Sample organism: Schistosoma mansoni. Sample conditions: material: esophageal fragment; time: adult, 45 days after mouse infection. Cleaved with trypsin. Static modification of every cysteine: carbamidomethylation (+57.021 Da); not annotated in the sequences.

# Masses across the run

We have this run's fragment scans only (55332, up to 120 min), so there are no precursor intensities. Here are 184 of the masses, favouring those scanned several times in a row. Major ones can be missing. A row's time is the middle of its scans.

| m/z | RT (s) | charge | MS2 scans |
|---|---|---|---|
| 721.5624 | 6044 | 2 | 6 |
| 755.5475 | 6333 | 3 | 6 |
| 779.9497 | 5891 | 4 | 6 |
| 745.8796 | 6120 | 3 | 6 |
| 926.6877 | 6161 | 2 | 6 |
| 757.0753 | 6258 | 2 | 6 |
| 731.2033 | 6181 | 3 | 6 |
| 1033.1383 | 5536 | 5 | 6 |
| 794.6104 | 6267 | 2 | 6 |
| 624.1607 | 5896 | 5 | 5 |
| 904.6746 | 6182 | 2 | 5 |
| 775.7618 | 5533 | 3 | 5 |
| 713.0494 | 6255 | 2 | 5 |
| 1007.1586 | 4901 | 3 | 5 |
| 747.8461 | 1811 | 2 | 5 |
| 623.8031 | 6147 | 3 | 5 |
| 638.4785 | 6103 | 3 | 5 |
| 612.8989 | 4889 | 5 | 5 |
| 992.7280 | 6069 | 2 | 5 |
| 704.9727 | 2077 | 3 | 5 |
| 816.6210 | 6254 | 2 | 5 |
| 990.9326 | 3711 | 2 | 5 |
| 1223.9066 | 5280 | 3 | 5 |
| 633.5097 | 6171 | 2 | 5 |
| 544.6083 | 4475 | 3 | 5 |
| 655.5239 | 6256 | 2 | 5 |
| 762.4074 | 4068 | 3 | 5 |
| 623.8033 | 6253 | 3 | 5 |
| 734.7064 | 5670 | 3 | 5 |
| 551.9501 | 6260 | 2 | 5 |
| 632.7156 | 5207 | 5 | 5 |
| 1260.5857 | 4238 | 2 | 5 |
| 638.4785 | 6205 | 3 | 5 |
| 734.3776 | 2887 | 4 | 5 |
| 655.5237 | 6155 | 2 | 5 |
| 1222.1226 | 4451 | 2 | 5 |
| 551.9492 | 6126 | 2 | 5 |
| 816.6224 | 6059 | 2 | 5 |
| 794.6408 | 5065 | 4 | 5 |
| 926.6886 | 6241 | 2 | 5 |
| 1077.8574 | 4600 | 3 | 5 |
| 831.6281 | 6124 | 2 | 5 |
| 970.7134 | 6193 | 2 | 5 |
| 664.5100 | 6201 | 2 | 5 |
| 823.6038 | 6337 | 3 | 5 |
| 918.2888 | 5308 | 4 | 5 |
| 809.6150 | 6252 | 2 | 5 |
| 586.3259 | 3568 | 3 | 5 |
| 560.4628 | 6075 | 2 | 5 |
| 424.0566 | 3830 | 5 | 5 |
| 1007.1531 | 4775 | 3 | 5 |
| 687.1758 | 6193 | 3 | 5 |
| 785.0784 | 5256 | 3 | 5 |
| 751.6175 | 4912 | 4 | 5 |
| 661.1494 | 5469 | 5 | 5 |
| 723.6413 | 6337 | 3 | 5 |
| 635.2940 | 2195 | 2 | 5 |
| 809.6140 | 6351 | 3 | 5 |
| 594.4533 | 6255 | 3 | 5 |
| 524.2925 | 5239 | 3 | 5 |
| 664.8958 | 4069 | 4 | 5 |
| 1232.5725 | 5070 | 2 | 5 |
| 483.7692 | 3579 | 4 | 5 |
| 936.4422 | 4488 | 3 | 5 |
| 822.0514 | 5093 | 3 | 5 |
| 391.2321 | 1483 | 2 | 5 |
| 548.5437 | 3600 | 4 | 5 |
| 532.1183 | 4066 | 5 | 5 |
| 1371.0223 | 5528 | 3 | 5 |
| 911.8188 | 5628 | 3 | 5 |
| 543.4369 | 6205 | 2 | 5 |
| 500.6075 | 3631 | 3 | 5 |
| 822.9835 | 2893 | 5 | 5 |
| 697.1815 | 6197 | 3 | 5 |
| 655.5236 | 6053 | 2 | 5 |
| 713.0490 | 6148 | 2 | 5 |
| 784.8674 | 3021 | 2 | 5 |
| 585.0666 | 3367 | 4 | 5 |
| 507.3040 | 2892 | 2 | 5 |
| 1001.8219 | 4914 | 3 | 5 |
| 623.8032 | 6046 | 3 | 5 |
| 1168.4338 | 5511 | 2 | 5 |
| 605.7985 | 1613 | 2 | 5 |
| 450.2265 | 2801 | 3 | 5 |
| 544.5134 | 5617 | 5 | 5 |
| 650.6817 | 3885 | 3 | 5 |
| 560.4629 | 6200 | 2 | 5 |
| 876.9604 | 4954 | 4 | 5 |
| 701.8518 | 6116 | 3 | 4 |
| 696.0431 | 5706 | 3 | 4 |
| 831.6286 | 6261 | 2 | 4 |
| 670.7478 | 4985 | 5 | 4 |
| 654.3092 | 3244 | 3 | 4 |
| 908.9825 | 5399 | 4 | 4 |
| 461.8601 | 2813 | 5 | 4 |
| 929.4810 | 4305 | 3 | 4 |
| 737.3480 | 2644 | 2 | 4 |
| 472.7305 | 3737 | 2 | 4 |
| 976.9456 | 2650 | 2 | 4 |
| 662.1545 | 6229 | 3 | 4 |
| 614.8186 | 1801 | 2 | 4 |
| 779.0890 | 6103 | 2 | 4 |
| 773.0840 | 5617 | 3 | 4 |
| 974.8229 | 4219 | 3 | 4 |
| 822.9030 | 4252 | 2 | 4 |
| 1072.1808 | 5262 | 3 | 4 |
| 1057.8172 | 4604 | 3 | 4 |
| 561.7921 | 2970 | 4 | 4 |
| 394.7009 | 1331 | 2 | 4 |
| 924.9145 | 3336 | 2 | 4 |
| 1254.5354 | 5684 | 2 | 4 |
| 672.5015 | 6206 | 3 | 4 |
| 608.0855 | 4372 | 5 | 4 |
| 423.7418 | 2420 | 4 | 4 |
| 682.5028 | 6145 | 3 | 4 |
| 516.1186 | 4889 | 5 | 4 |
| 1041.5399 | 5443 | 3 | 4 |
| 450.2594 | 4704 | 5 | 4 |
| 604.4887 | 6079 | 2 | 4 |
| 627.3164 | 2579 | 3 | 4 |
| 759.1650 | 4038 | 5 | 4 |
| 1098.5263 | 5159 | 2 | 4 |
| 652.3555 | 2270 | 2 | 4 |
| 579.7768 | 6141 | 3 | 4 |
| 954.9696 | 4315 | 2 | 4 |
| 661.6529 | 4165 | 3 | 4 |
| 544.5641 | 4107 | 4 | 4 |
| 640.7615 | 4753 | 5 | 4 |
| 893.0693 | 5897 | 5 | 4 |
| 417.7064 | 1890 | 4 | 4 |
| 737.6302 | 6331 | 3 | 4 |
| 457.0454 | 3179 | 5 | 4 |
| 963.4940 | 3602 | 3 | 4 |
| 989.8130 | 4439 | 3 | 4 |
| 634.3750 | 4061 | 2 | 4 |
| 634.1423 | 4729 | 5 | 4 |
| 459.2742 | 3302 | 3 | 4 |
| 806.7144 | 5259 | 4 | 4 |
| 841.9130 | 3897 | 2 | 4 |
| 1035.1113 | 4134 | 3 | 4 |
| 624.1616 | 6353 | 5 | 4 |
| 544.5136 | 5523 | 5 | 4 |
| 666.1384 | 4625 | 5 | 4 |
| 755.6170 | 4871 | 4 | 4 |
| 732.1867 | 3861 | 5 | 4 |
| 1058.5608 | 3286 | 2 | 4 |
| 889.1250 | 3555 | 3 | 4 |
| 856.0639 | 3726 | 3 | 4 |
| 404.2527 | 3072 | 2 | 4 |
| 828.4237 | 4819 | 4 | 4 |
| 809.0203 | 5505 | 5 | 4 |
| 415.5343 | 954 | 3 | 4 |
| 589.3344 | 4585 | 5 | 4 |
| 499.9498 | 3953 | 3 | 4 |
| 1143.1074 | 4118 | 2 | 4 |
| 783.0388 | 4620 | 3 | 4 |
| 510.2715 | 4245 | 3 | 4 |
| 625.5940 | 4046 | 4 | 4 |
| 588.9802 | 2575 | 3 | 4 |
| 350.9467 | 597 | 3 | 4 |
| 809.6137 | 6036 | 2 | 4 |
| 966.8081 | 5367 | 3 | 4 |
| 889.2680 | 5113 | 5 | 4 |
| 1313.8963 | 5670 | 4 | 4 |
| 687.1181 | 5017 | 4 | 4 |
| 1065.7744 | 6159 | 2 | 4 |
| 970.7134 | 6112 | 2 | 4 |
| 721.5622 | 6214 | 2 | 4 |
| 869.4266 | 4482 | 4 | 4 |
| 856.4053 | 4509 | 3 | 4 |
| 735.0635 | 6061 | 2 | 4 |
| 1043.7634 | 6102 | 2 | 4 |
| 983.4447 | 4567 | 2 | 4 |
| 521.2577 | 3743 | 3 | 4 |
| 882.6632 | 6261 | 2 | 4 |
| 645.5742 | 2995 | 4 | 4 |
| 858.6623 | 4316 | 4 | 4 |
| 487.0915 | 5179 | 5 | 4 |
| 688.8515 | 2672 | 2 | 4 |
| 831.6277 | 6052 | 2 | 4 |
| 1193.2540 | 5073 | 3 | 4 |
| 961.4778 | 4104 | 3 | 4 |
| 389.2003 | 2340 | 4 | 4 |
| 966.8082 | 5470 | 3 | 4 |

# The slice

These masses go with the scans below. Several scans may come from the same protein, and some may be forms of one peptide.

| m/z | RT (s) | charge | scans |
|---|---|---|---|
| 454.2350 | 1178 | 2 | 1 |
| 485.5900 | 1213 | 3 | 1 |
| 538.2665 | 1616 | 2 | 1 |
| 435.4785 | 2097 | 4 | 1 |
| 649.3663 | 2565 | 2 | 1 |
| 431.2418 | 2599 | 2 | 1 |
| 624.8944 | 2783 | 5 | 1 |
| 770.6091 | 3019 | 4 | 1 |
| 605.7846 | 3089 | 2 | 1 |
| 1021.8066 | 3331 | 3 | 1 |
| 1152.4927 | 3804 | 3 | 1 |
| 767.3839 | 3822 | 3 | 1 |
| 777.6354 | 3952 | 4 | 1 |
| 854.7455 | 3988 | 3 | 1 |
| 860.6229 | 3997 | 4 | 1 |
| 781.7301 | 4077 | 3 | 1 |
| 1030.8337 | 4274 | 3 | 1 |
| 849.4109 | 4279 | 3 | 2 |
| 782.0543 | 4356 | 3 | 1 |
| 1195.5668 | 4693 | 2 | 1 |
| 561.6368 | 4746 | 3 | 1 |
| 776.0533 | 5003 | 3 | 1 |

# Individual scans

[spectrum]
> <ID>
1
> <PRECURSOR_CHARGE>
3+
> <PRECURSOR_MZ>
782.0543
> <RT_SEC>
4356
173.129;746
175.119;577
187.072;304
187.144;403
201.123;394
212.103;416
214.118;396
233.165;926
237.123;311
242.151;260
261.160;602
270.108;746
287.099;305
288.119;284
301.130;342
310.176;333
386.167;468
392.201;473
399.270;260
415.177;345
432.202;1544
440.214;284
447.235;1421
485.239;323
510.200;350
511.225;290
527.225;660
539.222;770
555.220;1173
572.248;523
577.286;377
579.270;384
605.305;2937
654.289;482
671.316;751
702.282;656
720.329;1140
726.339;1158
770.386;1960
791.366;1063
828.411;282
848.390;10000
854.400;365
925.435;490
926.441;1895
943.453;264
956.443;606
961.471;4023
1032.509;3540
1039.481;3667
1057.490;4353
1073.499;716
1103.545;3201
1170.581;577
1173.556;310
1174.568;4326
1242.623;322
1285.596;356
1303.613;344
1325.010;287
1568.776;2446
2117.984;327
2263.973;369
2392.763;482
Ions assigned:
310.176  y2
447.235  y3
605.305  y5
720.329  y6
791.366  y7
848.390  y8
961.471  y9
1032.509  y10
1103.545  y11
1174.568  y12
301.130  b2
572.248  b5
671.316  b6
770.386  b7
956.443  b9
1057.490  b10
1170.581  b11
943.453  y9-18
828.411  y17-18(2+)
555.220  b5-17
654.289  b6-17
1039.481  b10-18
187.072  internal GE
214.118  internal AAA
242.151  internal ALG
270.108  internal GET-18
287.099  internal NGN(deam)
288.119  internal GET
386.167  internal NGN(deam)V
Interpretation: WNGN(deam)VVVGETLAAALGADGTHYK
Certainty: 50%
Next best: WN(deam)GNVVVGETLAAALGADGTHYK (45%)
From: dihydropyrimidinase (G4VES1)

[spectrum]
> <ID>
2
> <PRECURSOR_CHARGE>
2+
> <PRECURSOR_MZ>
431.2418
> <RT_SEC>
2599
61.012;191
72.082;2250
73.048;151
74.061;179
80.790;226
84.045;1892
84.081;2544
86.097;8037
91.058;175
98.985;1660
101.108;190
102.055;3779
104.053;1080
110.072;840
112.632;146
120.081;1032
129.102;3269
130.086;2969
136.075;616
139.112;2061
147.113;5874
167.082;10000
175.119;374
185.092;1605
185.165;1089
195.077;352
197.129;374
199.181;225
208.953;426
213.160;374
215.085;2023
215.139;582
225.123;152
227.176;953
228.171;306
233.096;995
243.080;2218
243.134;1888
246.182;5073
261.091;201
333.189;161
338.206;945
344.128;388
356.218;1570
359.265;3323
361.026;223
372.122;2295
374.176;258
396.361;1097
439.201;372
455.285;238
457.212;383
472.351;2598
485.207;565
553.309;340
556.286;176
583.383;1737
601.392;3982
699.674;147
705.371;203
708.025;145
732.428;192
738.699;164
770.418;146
Ions assigned:
147.113  y1
246.182  y2
359.265  y3
472.351  y4
601.392  y5
732.428  y6
261.091  b2
129.102  y1-18
130.086  y1-17
228.171  y2-18
583.383  y5-18
243.080  b2-18
372.122  b3-18
485.207  b4-18
102.055  a1
233.096  a2
185.165  internal LV-28
199.181  internal LL-28
213.160  internal LV
215.139  internal EL-28
225.123  internal EL-18
227.176  internal LL
243.134  internal EL
338.206  internal ELL-18
356.218  internal ELL
374.176  internal MEL
455.285  internal ELLV
72.082  V immonium
84.045  E-18 immonium
84.081  K-17 immonium
86.097  L/I immonium
101.108  K immonium
104.053  M immonium
Interpretation: EMELLVK
Certainty: 99%
From: dihydropyrimidinase (G4VES1)

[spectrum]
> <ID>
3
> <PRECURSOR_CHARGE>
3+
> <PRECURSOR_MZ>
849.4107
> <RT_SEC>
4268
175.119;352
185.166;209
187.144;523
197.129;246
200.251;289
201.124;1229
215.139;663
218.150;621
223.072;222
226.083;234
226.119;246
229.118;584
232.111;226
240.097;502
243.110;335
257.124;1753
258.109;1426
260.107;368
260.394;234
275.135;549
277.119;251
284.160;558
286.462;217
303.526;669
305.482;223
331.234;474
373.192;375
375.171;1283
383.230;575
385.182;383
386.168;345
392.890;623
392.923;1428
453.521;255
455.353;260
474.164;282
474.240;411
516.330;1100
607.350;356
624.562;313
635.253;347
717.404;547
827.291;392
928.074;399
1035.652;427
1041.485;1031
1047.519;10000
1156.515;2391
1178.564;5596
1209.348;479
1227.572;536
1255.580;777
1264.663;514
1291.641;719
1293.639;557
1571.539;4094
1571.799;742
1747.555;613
Ions assigned:
218.150  y2
331.234  y3
607.350  y5
1041.485  y9
1156.515  y10
1255.580  y11
516.330  b4
717.404  b6
1047.519  b9
1178.564  b10
1291.641  b11
201.124  y2-17
277.119  internal FE
Interpretation: RVFLSNTNDMLVDDGDFFEIAK
Certainty: 90%
From: dihydropyrimidinase (G4VES1)

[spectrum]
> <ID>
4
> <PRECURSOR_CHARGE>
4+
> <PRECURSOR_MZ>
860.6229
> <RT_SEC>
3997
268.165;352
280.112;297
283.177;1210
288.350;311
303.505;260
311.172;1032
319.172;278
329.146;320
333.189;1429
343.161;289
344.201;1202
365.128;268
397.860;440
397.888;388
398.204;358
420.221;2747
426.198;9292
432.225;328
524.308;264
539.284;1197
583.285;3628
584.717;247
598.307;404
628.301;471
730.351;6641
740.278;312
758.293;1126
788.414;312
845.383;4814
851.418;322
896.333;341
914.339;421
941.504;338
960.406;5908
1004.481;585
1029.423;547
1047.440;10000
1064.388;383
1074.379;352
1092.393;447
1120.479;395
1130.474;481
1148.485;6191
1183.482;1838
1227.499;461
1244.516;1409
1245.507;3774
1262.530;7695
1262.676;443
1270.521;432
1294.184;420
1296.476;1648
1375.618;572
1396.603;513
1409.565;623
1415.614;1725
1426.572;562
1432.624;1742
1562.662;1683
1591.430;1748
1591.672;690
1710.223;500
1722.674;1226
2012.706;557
Ions assigned:
333.189  y3
420.221  y4
583.285  y5
730.351  y6
845.383  y7
960.406  y8
1047.440  y9
1148.485  y10
1262.530  y11
1375.618  y12
344.201  b3
1029.423  y9-18
1130.474  y10-18
1244.516  y11-18
1245.507  y11-17
1415.614  y13-17
268.165  internal IPG
311.172  internal PGGV
329.146  internal GGVD
365.128  internal CFG
426.198  internal PGGVD
432.225  internal FGLN
758.293  internal PHTCFD
Interpretation: MVIPGGVDPHTCFDSSCFGLNTSDDFYSGTR
Certainty: 90%
From: dihydropyrimidinase (G4VES1)

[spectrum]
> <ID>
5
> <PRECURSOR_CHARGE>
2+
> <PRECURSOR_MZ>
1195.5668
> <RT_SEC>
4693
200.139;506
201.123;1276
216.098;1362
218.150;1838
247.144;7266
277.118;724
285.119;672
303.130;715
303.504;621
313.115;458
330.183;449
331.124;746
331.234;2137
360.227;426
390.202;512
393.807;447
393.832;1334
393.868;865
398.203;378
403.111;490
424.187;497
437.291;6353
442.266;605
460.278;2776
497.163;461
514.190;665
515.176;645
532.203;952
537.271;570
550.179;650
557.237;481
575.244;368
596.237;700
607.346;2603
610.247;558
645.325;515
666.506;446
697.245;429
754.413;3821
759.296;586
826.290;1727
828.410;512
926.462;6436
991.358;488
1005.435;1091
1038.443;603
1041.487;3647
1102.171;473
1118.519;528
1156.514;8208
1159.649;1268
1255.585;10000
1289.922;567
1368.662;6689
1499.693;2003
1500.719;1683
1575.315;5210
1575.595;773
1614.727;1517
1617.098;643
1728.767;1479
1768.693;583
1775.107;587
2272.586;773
Against scan 3, the neutral mass is about 156.09 Da lighter. Recurring here: that scan's y2, y3, y5, y9, y10 and y11.
Ions assigned:
218.150  y2
331.234  y3
460.278  y4
607.346  y5
754.413  y6
926.462  y8
1041.487  y9
1156.514  y10
1255.585  y11
1368.662  y12
1499.693  y13
1614.727  y14
1728.767  y15
247.144  b2
360.227  b3
200.139  y2-18
201.123  y2-17
442.266  y4-18
645.325  b6-17
1005.435  b9-17
1118.519  b10-17
216.098  internal NT
277.118  internal FE
285.119  internal SNT-18
303.130  internal SNT
313.115  internal TND-18
331.124  internal TND
390.202  internal FEI
403.111  internal DDGD
424.187  internal FFE
537.271  internal FFEI
Interpretation: VFLSNTNDMLVDDGDFFEIAK
Certainty: 99%
From: dihydropyrimidinase (G4VES1)

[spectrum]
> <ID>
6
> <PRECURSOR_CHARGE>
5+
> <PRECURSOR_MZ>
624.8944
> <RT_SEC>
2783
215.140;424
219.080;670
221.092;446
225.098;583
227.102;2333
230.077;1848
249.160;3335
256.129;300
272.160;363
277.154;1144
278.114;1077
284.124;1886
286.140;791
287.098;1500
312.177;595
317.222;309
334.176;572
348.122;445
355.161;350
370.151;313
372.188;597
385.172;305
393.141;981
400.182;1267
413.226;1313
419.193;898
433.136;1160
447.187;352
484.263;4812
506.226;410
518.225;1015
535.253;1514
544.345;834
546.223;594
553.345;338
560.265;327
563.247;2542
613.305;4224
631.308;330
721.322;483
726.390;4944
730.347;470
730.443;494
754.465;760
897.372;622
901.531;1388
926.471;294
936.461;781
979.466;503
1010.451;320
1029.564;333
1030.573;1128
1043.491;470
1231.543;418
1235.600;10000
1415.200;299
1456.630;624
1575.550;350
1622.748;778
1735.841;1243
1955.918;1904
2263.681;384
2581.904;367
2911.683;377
Ions assigned: no ion series assigned
Interpretation: unidentified

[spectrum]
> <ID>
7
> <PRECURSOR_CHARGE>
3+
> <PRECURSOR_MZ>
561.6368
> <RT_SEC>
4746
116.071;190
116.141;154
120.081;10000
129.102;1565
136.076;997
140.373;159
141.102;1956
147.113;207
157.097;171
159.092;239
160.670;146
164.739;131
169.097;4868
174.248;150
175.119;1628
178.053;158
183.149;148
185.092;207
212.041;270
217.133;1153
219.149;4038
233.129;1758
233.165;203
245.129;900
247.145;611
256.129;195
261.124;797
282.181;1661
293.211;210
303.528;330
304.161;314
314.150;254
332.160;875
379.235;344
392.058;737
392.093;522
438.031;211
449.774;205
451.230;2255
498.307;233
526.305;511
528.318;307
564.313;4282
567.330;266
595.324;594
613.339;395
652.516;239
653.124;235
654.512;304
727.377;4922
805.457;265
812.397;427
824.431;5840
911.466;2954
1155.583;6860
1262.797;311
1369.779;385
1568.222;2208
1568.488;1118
Ions assigned:
175.119  y1
304.161  y2
451.230  y3
564.313  y4
727.377  y5
824.431  y6
911.466  y7
1155.583  y9
247.145  b2
528.318  b5
219.149  a2
141.102  internal PA-28
157.097  internal SP-28
169.097  internal PA
185.092  internal SP
217.133  internal PF-28
233.129  internal PY-28
245.129  internal PF
261.124  internal PY
282.181  internal PAL
314.150  internal PFS-18
332.160  internal PFS
379.235  internal PALP
526.305  internal PALPF
613.339  internal PALPFS
120.081  F immonium
136.076  Y immonium
Interpretation: FVPALPFSPYIFER
Certainty: 99%
From: dihydropyrimidinase (G4VES1)

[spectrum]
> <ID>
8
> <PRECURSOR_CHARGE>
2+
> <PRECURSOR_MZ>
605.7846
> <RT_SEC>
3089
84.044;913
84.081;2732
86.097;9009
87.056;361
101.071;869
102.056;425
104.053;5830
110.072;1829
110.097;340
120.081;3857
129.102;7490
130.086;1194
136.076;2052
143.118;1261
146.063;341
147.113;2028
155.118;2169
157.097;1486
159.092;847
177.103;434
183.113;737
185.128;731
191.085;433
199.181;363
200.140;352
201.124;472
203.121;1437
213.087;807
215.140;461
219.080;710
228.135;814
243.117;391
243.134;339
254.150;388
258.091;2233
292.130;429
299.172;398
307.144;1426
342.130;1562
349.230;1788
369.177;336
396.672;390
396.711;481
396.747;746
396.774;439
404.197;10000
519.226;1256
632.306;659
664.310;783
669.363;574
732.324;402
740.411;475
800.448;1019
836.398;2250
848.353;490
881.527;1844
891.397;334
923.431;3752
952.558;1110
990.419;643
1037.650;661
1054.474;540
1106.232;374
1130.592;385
Ions assigned:
147.113  y1
307.144  y2
404.197  y3
519.226  y4
632.306  y5
836.398  y7
923.431  y8
1054.474  y9
157.097  b2
130.086  y1-17
129.102  a2
191.085  internal MS-28
213.087  internal DP
219.080  internal MS
258.091  internal PC
292.130  internal SGF
84.081  K-17 immonium
86.097  L/I immonium
104.053  M immonium
120.081  F immonium
Interpretation: GVMSGFIDPCK
Certainty: 99%
From: dihydropyrimidinase (G4VES1)

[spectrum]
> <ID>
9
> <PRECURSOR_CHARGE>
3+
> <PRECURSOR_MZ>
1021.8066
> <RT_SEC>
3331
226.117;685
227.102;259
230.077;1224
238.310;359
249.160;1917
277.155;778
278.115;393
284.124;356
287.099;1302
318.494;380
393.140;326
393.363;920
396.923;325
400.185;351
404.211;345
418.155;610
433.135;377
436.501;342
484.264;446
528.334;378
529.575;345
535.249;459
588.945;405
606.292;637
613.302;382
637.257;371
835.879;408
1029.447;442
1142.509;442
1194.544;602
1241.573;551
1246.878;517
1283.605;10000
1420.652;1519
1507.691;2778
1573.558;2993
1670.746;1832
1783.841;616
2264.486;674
Ions assigned:
484.264  y4
613.302  y5
1283.605  y11
1420.652  y12
1507.691  y13
1670.746  y14
835.879  y14(2+)
1783.841  y15
1194.544  y21(2+)
277.155  b2
249.160  a2
227.102  internal PE
230.077  internal ND
278.115  internal YN
284.124  internal GPE
287.099  internal NDG
393.140  internal YND
400.185  internal NDGI
Interpretation: IYNDGITGPEGYLYSHPEMAEIEATHR
Certainty: 90%
From: dihydropyrimidinase (G4VES1)

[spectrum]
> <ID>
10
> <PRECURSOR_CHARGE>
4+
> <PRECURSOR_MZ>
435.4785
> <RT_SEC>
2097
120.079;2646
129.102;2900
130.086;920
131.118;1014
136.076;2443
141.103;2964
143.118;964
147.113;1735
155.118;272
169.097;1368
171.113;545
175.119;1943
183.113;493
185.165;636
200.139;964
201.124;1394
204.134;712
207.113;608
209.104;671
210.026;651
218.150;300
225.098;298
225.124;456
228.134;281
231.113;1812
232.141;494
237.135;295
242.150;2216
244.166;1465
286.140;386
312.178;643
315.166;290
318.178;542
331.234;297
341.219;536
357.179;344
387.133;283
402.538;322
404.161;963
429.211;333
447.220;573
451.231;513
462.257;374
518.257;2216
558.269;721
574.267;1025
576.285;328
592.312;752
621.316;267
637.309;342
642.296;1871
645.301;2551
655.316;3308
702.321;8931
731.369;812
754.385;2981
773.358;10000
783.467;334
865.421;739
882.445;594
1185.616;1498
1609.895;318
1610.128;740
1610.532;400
Ions assigned:
147.113  y1
204.134  y2
318.178  y3
447.220  y4
518.257  y5
655.316  y6
754.385  y7
882.445  y8
404.161  b3
574.267  b5
645.301  b6
129.102  y1-18
130.086  y1-17
429.211  y4-18
637.309  y6-18
865.421  y8-17
387.133  b3-17
228.134  internal GAV
242.150  internal LGA
286.140  internal DLG
341.219  internal VLQ
357.179  internal DLGA
Interpretation: CKDLGAVLQVHAENGK
Certainty: 99%
From: dihydropyrimidinase (G4VES1)

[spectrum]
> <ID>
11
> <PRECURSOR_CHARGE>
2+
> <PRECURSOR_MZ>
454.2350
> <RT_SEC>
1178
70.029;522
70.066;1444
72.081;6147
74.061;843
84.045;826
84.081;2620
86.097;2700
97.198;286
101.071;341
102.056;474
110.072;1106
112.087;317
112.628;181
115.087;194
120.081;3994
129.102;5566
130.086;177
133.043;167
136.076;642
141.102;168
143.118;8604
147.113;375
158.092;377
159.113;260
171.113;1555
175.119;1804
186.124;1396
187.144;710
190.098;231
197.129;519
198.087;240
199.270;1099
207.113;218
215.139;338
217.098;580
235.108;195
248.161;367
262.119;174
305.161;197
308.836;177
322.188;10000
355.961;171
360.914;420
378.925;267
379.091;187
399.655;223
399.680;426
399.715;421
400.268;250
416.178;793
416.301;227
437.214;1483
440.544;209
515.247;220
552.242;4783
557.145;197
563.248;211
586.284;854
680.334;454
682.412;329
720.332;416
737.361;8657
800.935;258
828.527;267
Ions assigned:
175.119  y1
322.188  y2
437.214  y3
552.242  y4
680.334  y5
737.361  y6
171.113  b2
586.284  b6
158.092  y1-17
305.161  y2-17
720.332  y6-17
143.118  a2
186.124  internal GK
416.178  internal GKDD
72.081  V immonium
84.081  K-17 immonium
112.087  R-17 immonium
120.081  F immonium
Interpretation: AVGKDDFR
Certainty: 99%
From: dihydropyrimidinase (G4VES1)

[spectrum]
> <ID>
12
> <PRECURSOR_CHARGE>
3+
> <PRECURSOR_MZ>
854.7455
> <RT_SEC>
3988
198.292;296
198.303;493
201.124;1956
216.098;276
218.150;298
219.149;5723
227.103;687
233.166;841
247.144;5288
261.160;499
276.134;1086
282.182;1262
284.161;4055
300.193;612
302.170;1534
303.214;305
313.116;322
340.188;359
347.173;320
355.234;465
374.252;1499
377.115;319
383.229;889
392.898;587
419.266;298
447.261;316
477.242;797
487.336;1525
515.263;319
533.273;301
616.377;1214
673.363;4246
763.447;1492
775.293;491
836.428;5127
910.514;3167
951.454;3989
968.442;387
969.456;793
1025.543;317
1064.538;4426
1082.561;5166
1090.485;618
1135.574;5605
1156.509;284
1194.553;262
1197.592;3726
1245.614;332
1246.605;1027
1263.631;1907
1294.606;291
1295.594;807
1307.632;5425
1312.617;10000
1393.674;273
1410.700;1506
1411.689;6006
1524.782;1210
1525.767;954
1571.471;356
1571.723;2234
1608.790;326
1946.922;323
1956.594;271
Ions assigned:
303.214  y2
374.252  y3
487.336  y4
616.377  y5
763.447  y6
910.514  y7
1025.543  y8
1082.561  y9
1197.592  y10
1312.617  y11
1411.689  y12
1524.782  y13
247.144  b2
447.261  b4
1194.553  b21(2+)
533.273  y9-17(2+)
1294.606  y11-18
1295.594  y11-17
1393.674  y12-18
219.149  a2
419.266  a4
216.098  internal NT
233.166  internal FL-28
261.160  internal FL
377.115  internal NDM(ox)
Interpretation: VFLSNTNDM(ox)LVDDGDFFEIAKR
Certainty: 99%
From: dihydropyrimidinase (G4VES1)
Likely also present: LSVFQALDYPVSAGSR (2+, m/z 855.45): b2 201.124, b3 300.193, y5 477.242, y7 673.363, y8 836.428, y9 951.454, y10 1064.538, y11 1135.574, y12 1263.631, y13 1410.700

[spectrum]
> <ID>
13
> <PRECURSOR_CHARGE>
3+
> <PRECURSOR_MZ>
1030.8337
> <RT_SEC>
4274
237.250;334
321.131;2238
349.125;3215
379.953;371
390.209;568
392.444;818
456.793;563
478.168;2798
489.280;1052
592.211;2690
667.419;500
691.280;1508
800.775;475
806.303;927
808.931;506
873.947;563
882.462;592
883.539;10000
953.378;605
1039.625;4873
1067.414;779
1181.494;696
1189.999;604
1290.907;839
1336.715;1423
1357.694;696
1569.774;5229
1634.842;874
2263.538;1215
Ions assigned:
390.209  y4
489.280  y5
883.539  y9
1039.625  y11
1336.715  y13
882.462  y17(2+)
349.125  b3
478.168  b4
592.211  b5
691.280  b6
806.303  b7
953.378  b8
1067.414  b9
808.931  y16-18(2+)
873.947  y17-17(2+)
321.131  a3
Interpretation: N(-nh3)NHENVDFNIFEGLQCHGVPVVVVSAGR
Certainty: 20%
Next best: NN(-nh3)HENVDFNIFEGLQCHGVPVVVVSAGR (20%)
From: dihydropyrimidinase (G4VES1), if the peptide is right

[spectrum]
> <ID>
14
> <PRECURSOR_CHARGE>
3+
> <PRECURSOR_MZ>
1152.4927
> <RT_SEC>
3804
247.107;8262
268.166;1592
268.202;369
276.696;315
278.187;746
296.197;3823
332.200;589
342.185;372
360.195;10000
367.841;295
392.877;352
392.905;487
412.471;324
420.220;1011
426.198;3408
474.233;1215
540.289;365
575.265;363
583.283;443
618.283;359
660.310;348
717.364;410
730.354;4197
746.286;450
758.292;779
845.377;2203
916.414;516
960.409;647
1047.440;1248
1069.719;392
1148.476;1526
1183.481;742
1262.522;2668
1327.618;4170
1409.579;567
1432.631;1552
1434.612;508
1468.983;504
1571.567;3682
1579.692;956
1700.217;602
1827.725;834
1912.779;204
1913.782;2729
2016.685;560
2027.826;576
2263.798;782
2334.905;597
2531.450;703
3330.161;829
Compared with scan 4, this peptide measures about 15.99 Da heavier. Recurring here: scan 4's y4, y5, y6, y7, y8, y9, y10 and y11. Shifted by that mass: scan 4's b3 to 360.195.
Ions assigned:
420.220  y4
583.283  y5
730.354  y6
845.377  y7
960.409  y8
1047.440  y9
1148.476  y10
1262.522  y11
1432.631  y13
1579.692  y14
1913.782  y17
247.107  b2
360.195  b3
296.197  b3-64
342.185  b3-18
332.200  a3
268.166  internal IPG
426.198  internal PGGVD
758.292  internal PHTCFD
Interpretation: M(ox)VIPGGVDPHTCFDSSCFGLNTSDDFYSGTR
Certainty: 90%
From: dihydropyrimidinase (G4VES1)

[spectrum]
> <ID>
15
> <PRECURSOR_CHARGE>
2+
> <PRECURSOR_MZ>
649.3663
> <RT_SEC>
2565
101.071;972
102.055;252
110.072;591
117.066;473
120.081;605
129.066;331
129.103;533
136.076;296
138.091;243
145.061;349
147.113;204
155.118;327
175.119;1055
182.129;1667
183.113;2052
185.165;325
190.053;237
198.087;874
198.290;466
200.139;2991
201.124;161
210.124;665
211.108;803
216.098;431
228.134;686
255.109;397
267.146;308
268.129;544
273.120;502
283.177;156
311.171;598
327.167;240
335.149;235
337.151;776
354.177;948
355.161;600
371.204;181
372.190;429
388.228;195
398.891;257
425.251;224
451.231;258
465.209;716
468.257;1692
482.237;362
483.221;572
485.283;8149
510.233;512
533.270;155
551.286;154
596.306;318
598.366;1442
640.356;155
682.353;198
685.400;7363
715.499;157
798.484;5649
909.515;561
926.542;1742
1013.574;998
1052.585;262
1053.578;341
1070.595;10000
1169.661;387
Ions assigned:
175.119  y1
388.228  y4
485.283  y5
598.366  y6
685.400  y7
798.484  y8
926.542  y9
1013.574  y10
1070.595  y11
1169.661  y12
228.134  b2
372.190  b4
371.204  y4-17
468.257  y5-17
909.515  y9-17
1052.585  y11-18
1053.578  y11-17
210.124  b2-18
211.108  b2-17
267.146  b3-18
268.129  b3-17
354.177  b4-18
355.161  b4-17
482.237  b5-18
483.221  b5-17
596.306  b6-17
682.353  b7-18
101.071  a1
200.139  a2
640.356  precursor-18(2+)
117.066  internal GS-28
145.061  internal GS
183.113  internal LS-18
198.087  internal SQ-18
201.124  internal LS
216.098  internal SQ
255.109  internal GSQ-18
273.120  internal GSQ
311.171  internal PGGV
Interpretation: QVGSQLSIPGGVR
Certainty: 99%
From: dihydropyrimidinase (G4VES1)

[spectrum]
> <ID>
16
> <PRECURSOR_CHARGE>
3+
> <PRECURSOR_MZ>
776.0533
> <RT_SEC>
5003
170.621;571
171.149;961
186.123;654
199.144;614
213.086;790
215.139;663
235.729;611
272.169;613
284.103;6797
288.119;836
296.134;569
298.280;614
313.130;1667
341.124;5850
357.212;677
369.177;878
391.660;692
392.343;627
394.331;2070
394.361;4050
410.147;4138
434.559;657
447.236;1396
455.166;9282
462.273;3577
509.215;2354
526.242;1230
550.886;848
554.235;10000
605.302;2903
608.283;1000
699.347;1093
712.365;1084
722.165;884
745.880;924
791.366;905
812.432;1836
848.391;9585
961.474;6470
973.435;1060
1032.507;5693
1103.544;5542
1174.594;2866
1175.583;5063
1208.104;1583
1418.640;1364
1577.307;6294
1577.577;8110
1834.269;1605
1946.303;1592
Ions assigned:
447.236  y3
605.302  y5
791.366  y7
848.391  y8
961.474  y9
1032.507  y10
1103.544  y11
1174.594  y12
455.166  b4
554.235  b5
284.103  b2-17
341.124  b3-17
526.242  a5
171.149  internal VV-28
199.144  internal VV
215.139  internal TL
288.119  internal GET
296.134  internal GTH
357.212  internal TLAA
Interpretation: WNGN(-nh3)VVVGETLAAALGADGTHYK
Certainty: 40%
Next best: WN(-nh3)GNVVVGETLAAALGADGTHYK (25%)
From: dihydropyrimidinase (G4VES1), if the peptide is right

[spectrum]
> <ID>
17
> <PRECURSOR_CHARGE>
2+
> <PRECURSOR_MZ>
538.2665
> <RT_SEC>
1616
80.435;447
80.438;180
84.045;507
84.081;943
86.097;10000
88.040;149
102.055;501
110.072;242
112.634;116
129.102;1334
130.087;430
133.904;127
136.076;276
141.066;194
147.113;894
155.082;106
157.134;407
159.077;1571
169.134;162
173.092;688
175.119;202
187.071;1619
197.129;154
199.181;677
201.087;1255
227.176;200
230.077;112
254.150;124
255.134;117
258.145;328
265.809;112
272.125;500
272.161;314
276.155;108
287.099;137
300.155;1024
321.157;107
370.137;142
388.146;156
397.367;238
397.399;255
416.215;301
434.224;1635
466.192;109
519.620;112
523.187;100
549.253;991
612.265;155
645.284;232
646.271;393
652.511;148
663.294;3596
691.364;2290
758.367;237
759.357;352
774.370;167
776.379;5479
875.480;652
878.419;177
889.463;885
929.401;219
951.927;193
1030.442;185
Ions assigned:
147.113  y1
276.155  y2
434.224  y4
549.253  y5
663.294  y6
776.379  y7
889.463  y8
187.071  b2
300.155  b3
129.102  y1-18
130.087  y1-17
258.145  y2-18
416.215  y4-18
645.284  y6-18
646.271  y6-17
758.367  y7-18
759.357  y7-17
88.040  a1
159.077  a2
272.161  a3
199.181  internal II-28
227.176  internal II
230.077  internal NN(deam)
287.099  internal NN(deam)G
388.146  internal NN(deam)GT
84.045  E-18 immonium
84.081  K-17 immonium
86.097  L/I immonium
102.055  E immonium
Interpretation: DAIINN(deam)GTEK
Certainty: 99%
From: dihydropyrimidinase (G4VES1)

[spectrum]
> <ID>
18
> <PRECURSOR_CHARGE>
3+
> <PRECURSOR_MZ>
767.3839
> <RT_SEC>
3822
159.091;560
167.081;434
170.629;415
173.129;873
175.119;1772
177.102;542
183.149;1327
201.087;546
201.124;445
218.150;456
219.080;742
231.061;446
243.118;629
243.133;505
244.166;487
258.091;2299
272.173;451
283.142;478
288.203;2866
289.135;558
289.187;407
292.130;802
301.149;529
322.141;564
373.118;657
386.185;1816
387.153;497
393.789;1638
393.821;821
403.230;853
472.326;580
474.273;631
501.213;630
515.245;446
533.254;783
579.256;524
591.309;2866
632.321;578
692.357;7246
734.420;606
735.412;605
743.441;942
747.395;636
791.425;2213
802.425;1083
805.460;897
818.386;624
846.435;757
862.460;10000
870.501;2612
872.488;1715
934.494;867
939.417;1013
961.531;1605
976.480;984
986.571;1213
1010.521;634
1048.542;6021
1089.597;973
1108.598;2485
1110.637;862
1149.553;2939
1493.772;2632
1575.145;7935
Ions assigned:
218.150  y2
289.187  y3
403.230  y4
591.309  y6
791.425  y8
862.460  y9
961.531  y10
1108.598  y11
1493.772  y14
747.395  y14(2+)
579.256  b6
201.124  y2-17
292.130  internal SGF
373.118  internal DPC
386.185  internal PCK
501.213  internal DPCK
533.254  internal PCKF
632.321  internal PCKFV
Interpretation: GVMSGFIDPCKFVAVTSTNAAK
Certainty: 99%
From: dihydropyrimidinase (G4VES1)

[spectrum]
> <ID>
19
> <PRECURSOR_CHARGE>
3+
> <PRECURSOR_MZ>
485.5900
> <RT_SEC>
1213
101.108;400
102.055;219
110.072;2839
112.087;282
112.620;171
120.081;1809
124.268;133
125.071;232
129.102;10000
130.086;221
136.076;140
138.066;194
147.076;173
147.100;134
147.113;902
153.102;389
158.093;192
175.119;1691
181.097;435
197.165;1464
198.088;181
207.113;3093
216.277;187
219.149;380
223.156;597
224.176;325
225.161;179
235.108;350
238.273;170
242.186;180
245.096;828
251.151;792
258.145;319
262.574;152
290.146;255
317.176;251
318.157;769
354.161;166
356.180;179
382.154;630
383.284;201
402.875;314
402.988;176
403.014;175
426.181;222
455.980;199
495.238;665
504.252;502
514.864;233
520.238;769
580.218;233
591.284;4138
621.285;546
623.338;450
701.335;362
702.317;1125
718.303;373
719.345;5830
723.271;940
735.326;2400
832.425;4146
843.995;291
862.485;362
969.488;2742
Ions assigned:
175.119  y1
504.252  y4
591.284  y5
719.345  y6
832.425  y7
969.488  y8
242.186  b2
623.338  b5
158.093  y1-17
701.335  y6-18
702.317  y6-17
224.176  b2-18
225.161  b2-17
101.108  a1
223.156  internal HL-28
245.096  internal PM(ox)
251.151  internal HL
382.154  internal PM(ox)H
495.238  internal LPM(ox)H
110.072  H immonium
112.087  R-17 immonium
Interpretation: KLPM(ox)HLQSSQNR
Certainty: 99%
From: dihydropyrimidinase (G4VES1)

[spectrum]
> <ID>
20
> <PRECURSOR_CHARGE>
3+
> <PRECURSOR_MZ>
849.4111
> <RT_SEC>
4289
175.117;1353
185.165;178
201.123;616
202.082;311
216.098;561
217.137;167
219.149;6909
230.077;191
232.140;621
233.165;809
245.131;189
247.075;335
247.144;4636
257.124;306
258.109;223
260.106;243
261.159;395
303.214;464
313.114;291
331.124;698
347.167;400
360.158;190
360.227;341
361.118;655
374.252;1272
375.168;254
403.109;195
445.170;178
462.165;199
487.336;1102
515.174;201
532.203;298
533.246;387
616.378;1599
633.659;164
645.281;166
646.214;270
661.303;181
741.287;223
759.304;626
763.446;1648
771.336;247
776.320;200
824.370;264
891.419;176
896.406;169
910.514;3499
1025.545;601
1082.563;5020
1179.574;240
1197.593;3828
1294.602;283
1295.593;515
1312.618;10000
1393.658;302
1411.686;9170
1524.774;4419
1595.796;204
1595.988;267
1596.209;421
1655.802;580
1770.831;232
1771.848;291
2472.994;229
Compared with scan 12, this peptide measures about 16.00 Da lighter. Shared peaks include scan 12's y6, y7, y8, y9, y10, y11, y12 and y13.
Ions assigned:
175.117  y1
303.214  y2
374.252  y3
487.336  y4
616.378  y5
763.446  y6
910.514  y7
1025.545  y8
1082.563  y9
1197.593  y10
1312.618  y11
1411.686  y12
1524.774  y13
1655.802  y14
1770.831  y15
247.144  b2
360.227  b3
891.419  b8
1179.574  y10-18
1294.602  y11-18
1295.593  y11-17
219.149  a2
201.123  internal LS
202.082  internal SN
216.098  internal NT
217.137  internal ML-28
230.077  internal ND
233.165  internal FL-28
245.131  internal ML
247.075  internal DM
261.159  internal FL
313.114  internal TND-18
331.124  internal TND
360.158  internal DML
361.118  internal NDM
403.109  internal DDGD
445.170  internal NTND
462.165  internal TNDM
1771.848  y15 iso1
Interpretation: VFLSNTNDMLVDDGDFFEIAKR
Certainty: 99%
From: dihydropyrimidinase (G4VES1)

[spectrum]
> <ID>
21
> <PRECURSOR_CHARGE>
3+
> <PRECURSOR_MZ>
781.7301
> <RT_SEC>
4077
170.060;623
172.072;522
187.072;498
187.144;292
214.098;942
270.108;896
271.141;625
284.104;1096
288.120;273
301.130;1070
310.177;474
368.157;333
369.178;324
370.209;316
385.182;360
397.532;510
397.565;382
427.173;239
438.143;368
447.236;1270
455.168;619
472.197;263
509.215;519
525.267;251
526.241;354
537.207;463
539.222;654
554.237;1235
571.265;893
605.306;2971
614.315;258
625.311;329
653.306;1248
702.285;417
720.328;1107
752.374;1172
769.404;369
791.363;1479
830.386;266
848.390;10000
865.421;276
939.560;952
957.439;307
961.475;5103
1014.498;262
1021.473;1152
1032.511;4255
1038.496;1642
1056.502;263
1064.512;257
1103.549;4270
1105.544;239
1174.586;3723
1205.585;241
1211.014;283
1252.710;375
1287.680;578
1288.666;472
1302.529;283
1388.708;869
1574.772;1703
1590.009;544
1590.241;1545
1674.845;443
Ions assigned:
310.177  y2
447.236  y3
605.306  y5
720.328  y6
791.363  y7
848.390  y8
961.475  y9
1032.511  y10
1103.549  y11
1174.586  y12
1287.680  y13
1388.708  y14
1574.772  y16
301.130  b2
472.197  b4
571.265  b5
769.404  b7
1056.502  b10
830.386  y8-18
1014.498  y10-18
284.104  b2-17
455.168  b4-17
554.237  b5-17
653.306  b6-17
752.374  b7-17
1038.496  b10-18
172.072  internal NG
187.072  internal GE
270.108  internal GET-18
271.141  internal GNV
288.120  internal GET
370.209  internal GNVV
385.182  internal NGNV
Interpretation: WNGNVVVGETLAAALGADGTHYK
Certainty: 99%
From: dihydropyrimidinase (G4VES1)

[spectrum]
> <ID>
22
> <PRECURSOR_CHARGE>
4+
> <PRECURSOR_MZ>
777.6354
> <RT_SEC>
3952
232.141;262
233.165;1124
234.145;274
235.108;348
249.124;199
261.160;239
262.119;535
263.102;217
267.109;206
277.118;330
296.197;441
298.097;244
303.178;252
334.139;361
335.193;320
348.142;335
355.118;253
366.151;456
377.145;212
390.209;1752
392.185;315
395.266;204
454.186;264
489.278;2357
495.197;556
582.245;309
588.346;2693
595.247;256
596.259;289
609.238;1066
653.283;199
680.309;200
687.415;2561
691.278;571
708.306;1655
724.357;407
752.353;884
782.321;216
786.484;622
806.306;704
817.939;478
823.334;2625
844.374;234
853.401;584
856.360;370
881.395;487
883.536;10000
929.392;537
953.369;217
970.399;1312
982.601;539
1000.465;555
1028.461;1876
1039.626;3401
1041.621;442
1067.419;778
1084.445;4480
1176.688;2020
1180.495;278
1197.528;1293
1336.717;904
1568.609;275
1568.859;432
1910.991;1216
Ions assigned:
232.141  y2
303.178  y3
390.209  y4
489.278  y5
588.346  y6
687.415  y7
786.484  y8
883.536  y9
982.601  y10
1039.626  y11
1176.688  y12
1336.717  y13
817.939  y16(2+)
1910.991  y18
366.151  b3
495.197  b4
609.238  b5
708.306  b6
823.334  b7
970.399  b8
1084.445  b9
1197.528  b10
348.142  b3-18
691.278  b6-17
806.306  b7-17
953.369  b8-17
1067.419  b9-17
1180.495  b10-17
680.309  a6
233.165  internal IF-28
235.108  internal DF-28
249.124  internal FE-28
261.160  internal IF
262.119  internal FN
263.102  internal DF
267.109  internal HE
277.118  internal FE
296.197  internal VPV
298.097  internal CH
334.139  internal FEG
355.118  internal CHG
377.145  internal DFN
395.266  internal VPVV
454.186  internal CHGV
Interpretation: NNHENVDFNIFEGLQCHGVPVVVVSAGR
Certainty: 99%
From: dihydropyrimidinase (G4VES1)

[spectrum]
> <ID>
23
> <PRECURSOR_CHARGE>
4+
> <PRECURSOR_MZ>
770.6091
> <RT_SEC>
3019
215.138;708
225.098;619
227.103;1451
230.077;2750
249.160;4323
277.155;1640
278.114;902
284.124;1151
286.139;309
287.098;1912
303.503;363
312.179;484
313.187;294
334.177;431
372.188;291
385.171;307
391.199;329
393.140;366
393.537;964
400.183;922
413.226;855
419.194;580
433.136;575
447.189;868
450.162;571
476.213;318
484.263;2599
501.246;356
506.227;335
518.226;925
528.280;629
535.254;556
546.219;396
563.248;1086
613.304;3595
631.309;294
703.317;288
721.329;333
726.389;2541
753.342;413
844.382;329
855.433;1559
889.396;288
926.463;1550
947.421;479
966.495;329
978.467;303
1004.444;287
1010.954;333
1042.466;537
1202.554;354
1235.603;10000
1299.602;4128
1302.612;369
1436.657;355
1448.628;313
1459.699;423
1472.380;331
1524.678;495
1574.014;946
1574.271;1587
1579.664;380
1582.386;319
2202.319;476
Against scan 9, this peptide measures about 16.01 Da heavier. Shared peaks include scan 9's b2, y4 and y5. Moved by the same mass: scan 9's y11 to 1299.602, y12 to 1436.657.
Ions assigned:
312.179  y2
413.226  y3
484.263  y4
613.304  y5
726.389  y6
855.433  y7
926.463  y8
1202.554  y10
1299.602  y11
1436.657  y12
277.155  b2
391.199  b3
506.227  b4
563.248  b5
1235.603  y11-64
1459.699  y13-64
753.342  y13-18(2+)
546.219  b5-17
249.160  a2
535.254  a5
215.138  internal IT
225.098  internal SH
227.103  internal PE
230.077  internal ND
278.114  internal YN
284.124  internal GPE
286.139  internal DGI
287.098  internal NDG
334.177  internal GYL
385.171  internal TGPE
393.140  internal YND
400.183  internal NDGI
447.189  internal PEGY
450.162  internal YNDG
501.246  internal LYSH
Interpretation: IYNDGITGPEGYLYSHPEM(ox)AEIEATHR
Certainty: 99%
From: dihydropyrimidinase (G4VES1)

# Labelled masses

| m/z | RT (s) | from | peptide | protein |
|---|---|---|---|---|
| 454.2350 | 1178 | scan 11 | AVGKDDFR | dihydropyrimidinase (G4VES1) |
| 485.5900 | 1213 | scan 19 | KLPM(ox)HLQSSQNR | dihydropyrimidinase (G4VES1) |
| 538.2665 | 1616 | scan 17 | DAIINN(deam)GTEK | dihydropyrimidinase (G4VES1) |
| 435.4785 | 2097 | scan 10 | CKDLGAVLQVHAENGK | dihydropyrimidinase (G4VES1) |
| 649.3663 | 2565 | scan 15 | QVGSQLSIPGGVR | dihydropyrimidinase (G4VES1) |
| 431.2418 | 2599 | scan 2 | EMELLVK | dihydropyrimidinase (G4VES1) |
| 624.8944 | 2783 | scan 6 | unknown | - |
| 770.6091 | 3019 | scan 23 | IYNDGITGPEGYLYSHPEM(ox)AEIEATHR | dihydropyrimidinase (G4VES1) |
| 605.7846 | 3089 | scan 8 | GVMSGFIDPCK | dihydropyrimidinase (G4VES1) |
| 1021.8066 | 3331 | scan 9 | IYNDGITGPEGYLYSHPEMAEIEATHR | dihydropyrimidinase (G4VES1) |
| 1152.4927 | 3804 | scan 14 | M(ox)VIPGGVDPHTCFDSSCFGLNTSDDFYSGTR | dihydropyrimidinase (G4VES1) |
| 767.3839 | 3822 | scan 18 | GVMSGFIDPCKFVAVTSTNAAK | dihydropyrimidinase (G4VES1) |
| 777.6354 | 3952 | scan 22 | NNHENVDFNIFEGLQCHGVPVVVVSAGR | dihydropyrimidinase (G4VES1) |
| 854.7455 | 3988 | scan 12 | VFLSNTNDM(ox)LVDDGDFFEIAKR | dihydropyrimidinase (G4VES1) |
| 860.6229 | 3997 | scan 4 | MVIPGGVDPHTCFDSSCFGLNTSDDFYSGTR | dihydropyrimidinase (G4VES1) |
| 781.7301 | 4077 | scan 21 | WNGNVVVGETLAAALGADGTHYK | dihydropyrimidinase (G4VES1) |
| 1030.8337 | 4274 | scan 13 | N(-nh3)NHENVDFNIFEGLQCHGVPVVVVSAGR (only a guess) | dihydropyrimidinase (G4VES1), if the peptide is right |
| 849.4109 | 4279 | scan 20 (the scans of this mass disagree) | VFLSNTNDMLVDDGDFFEIAKR | dihydropyrimidinase (G4VES1) |
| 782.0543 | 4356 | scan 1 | WNGN(deam)VVVGETLAAALGADGTHYK (site uncertain) | dihydropyrimidinase (G4VES1) |
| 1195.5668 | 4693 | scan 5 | VFLSNTNDMLVDDGDFFEIAK | dihydropyrimidinase (G4VES1) |
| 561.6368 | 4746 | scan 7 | FVPALPFSPYIFER | dihydropyrimidinase (G4VES1) |
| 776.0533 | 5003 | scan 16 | WNGN(-nh3)VVVGETLAAALGADGTHYK (only a guess) | dihydropyrimidinase (G4VES1), if the peptide is right |

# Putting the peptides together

- Scans 1, 2, 3, 4, 5, 7, 8, 9, 10, 11, 12, 14, 15, 17, 18, 19, 20, 21, 22 and 23: 16 peptides of dihydropyrimidinase (G4VES1). These scans cover residues 12-23, 51-63, 71-101, 157-163, 171-209, 218-244, 275-297, 348-355, 375-396, 430-457, 474-487 and 519-528 of its 587 residues. Scans 13 and 16 may belong here too.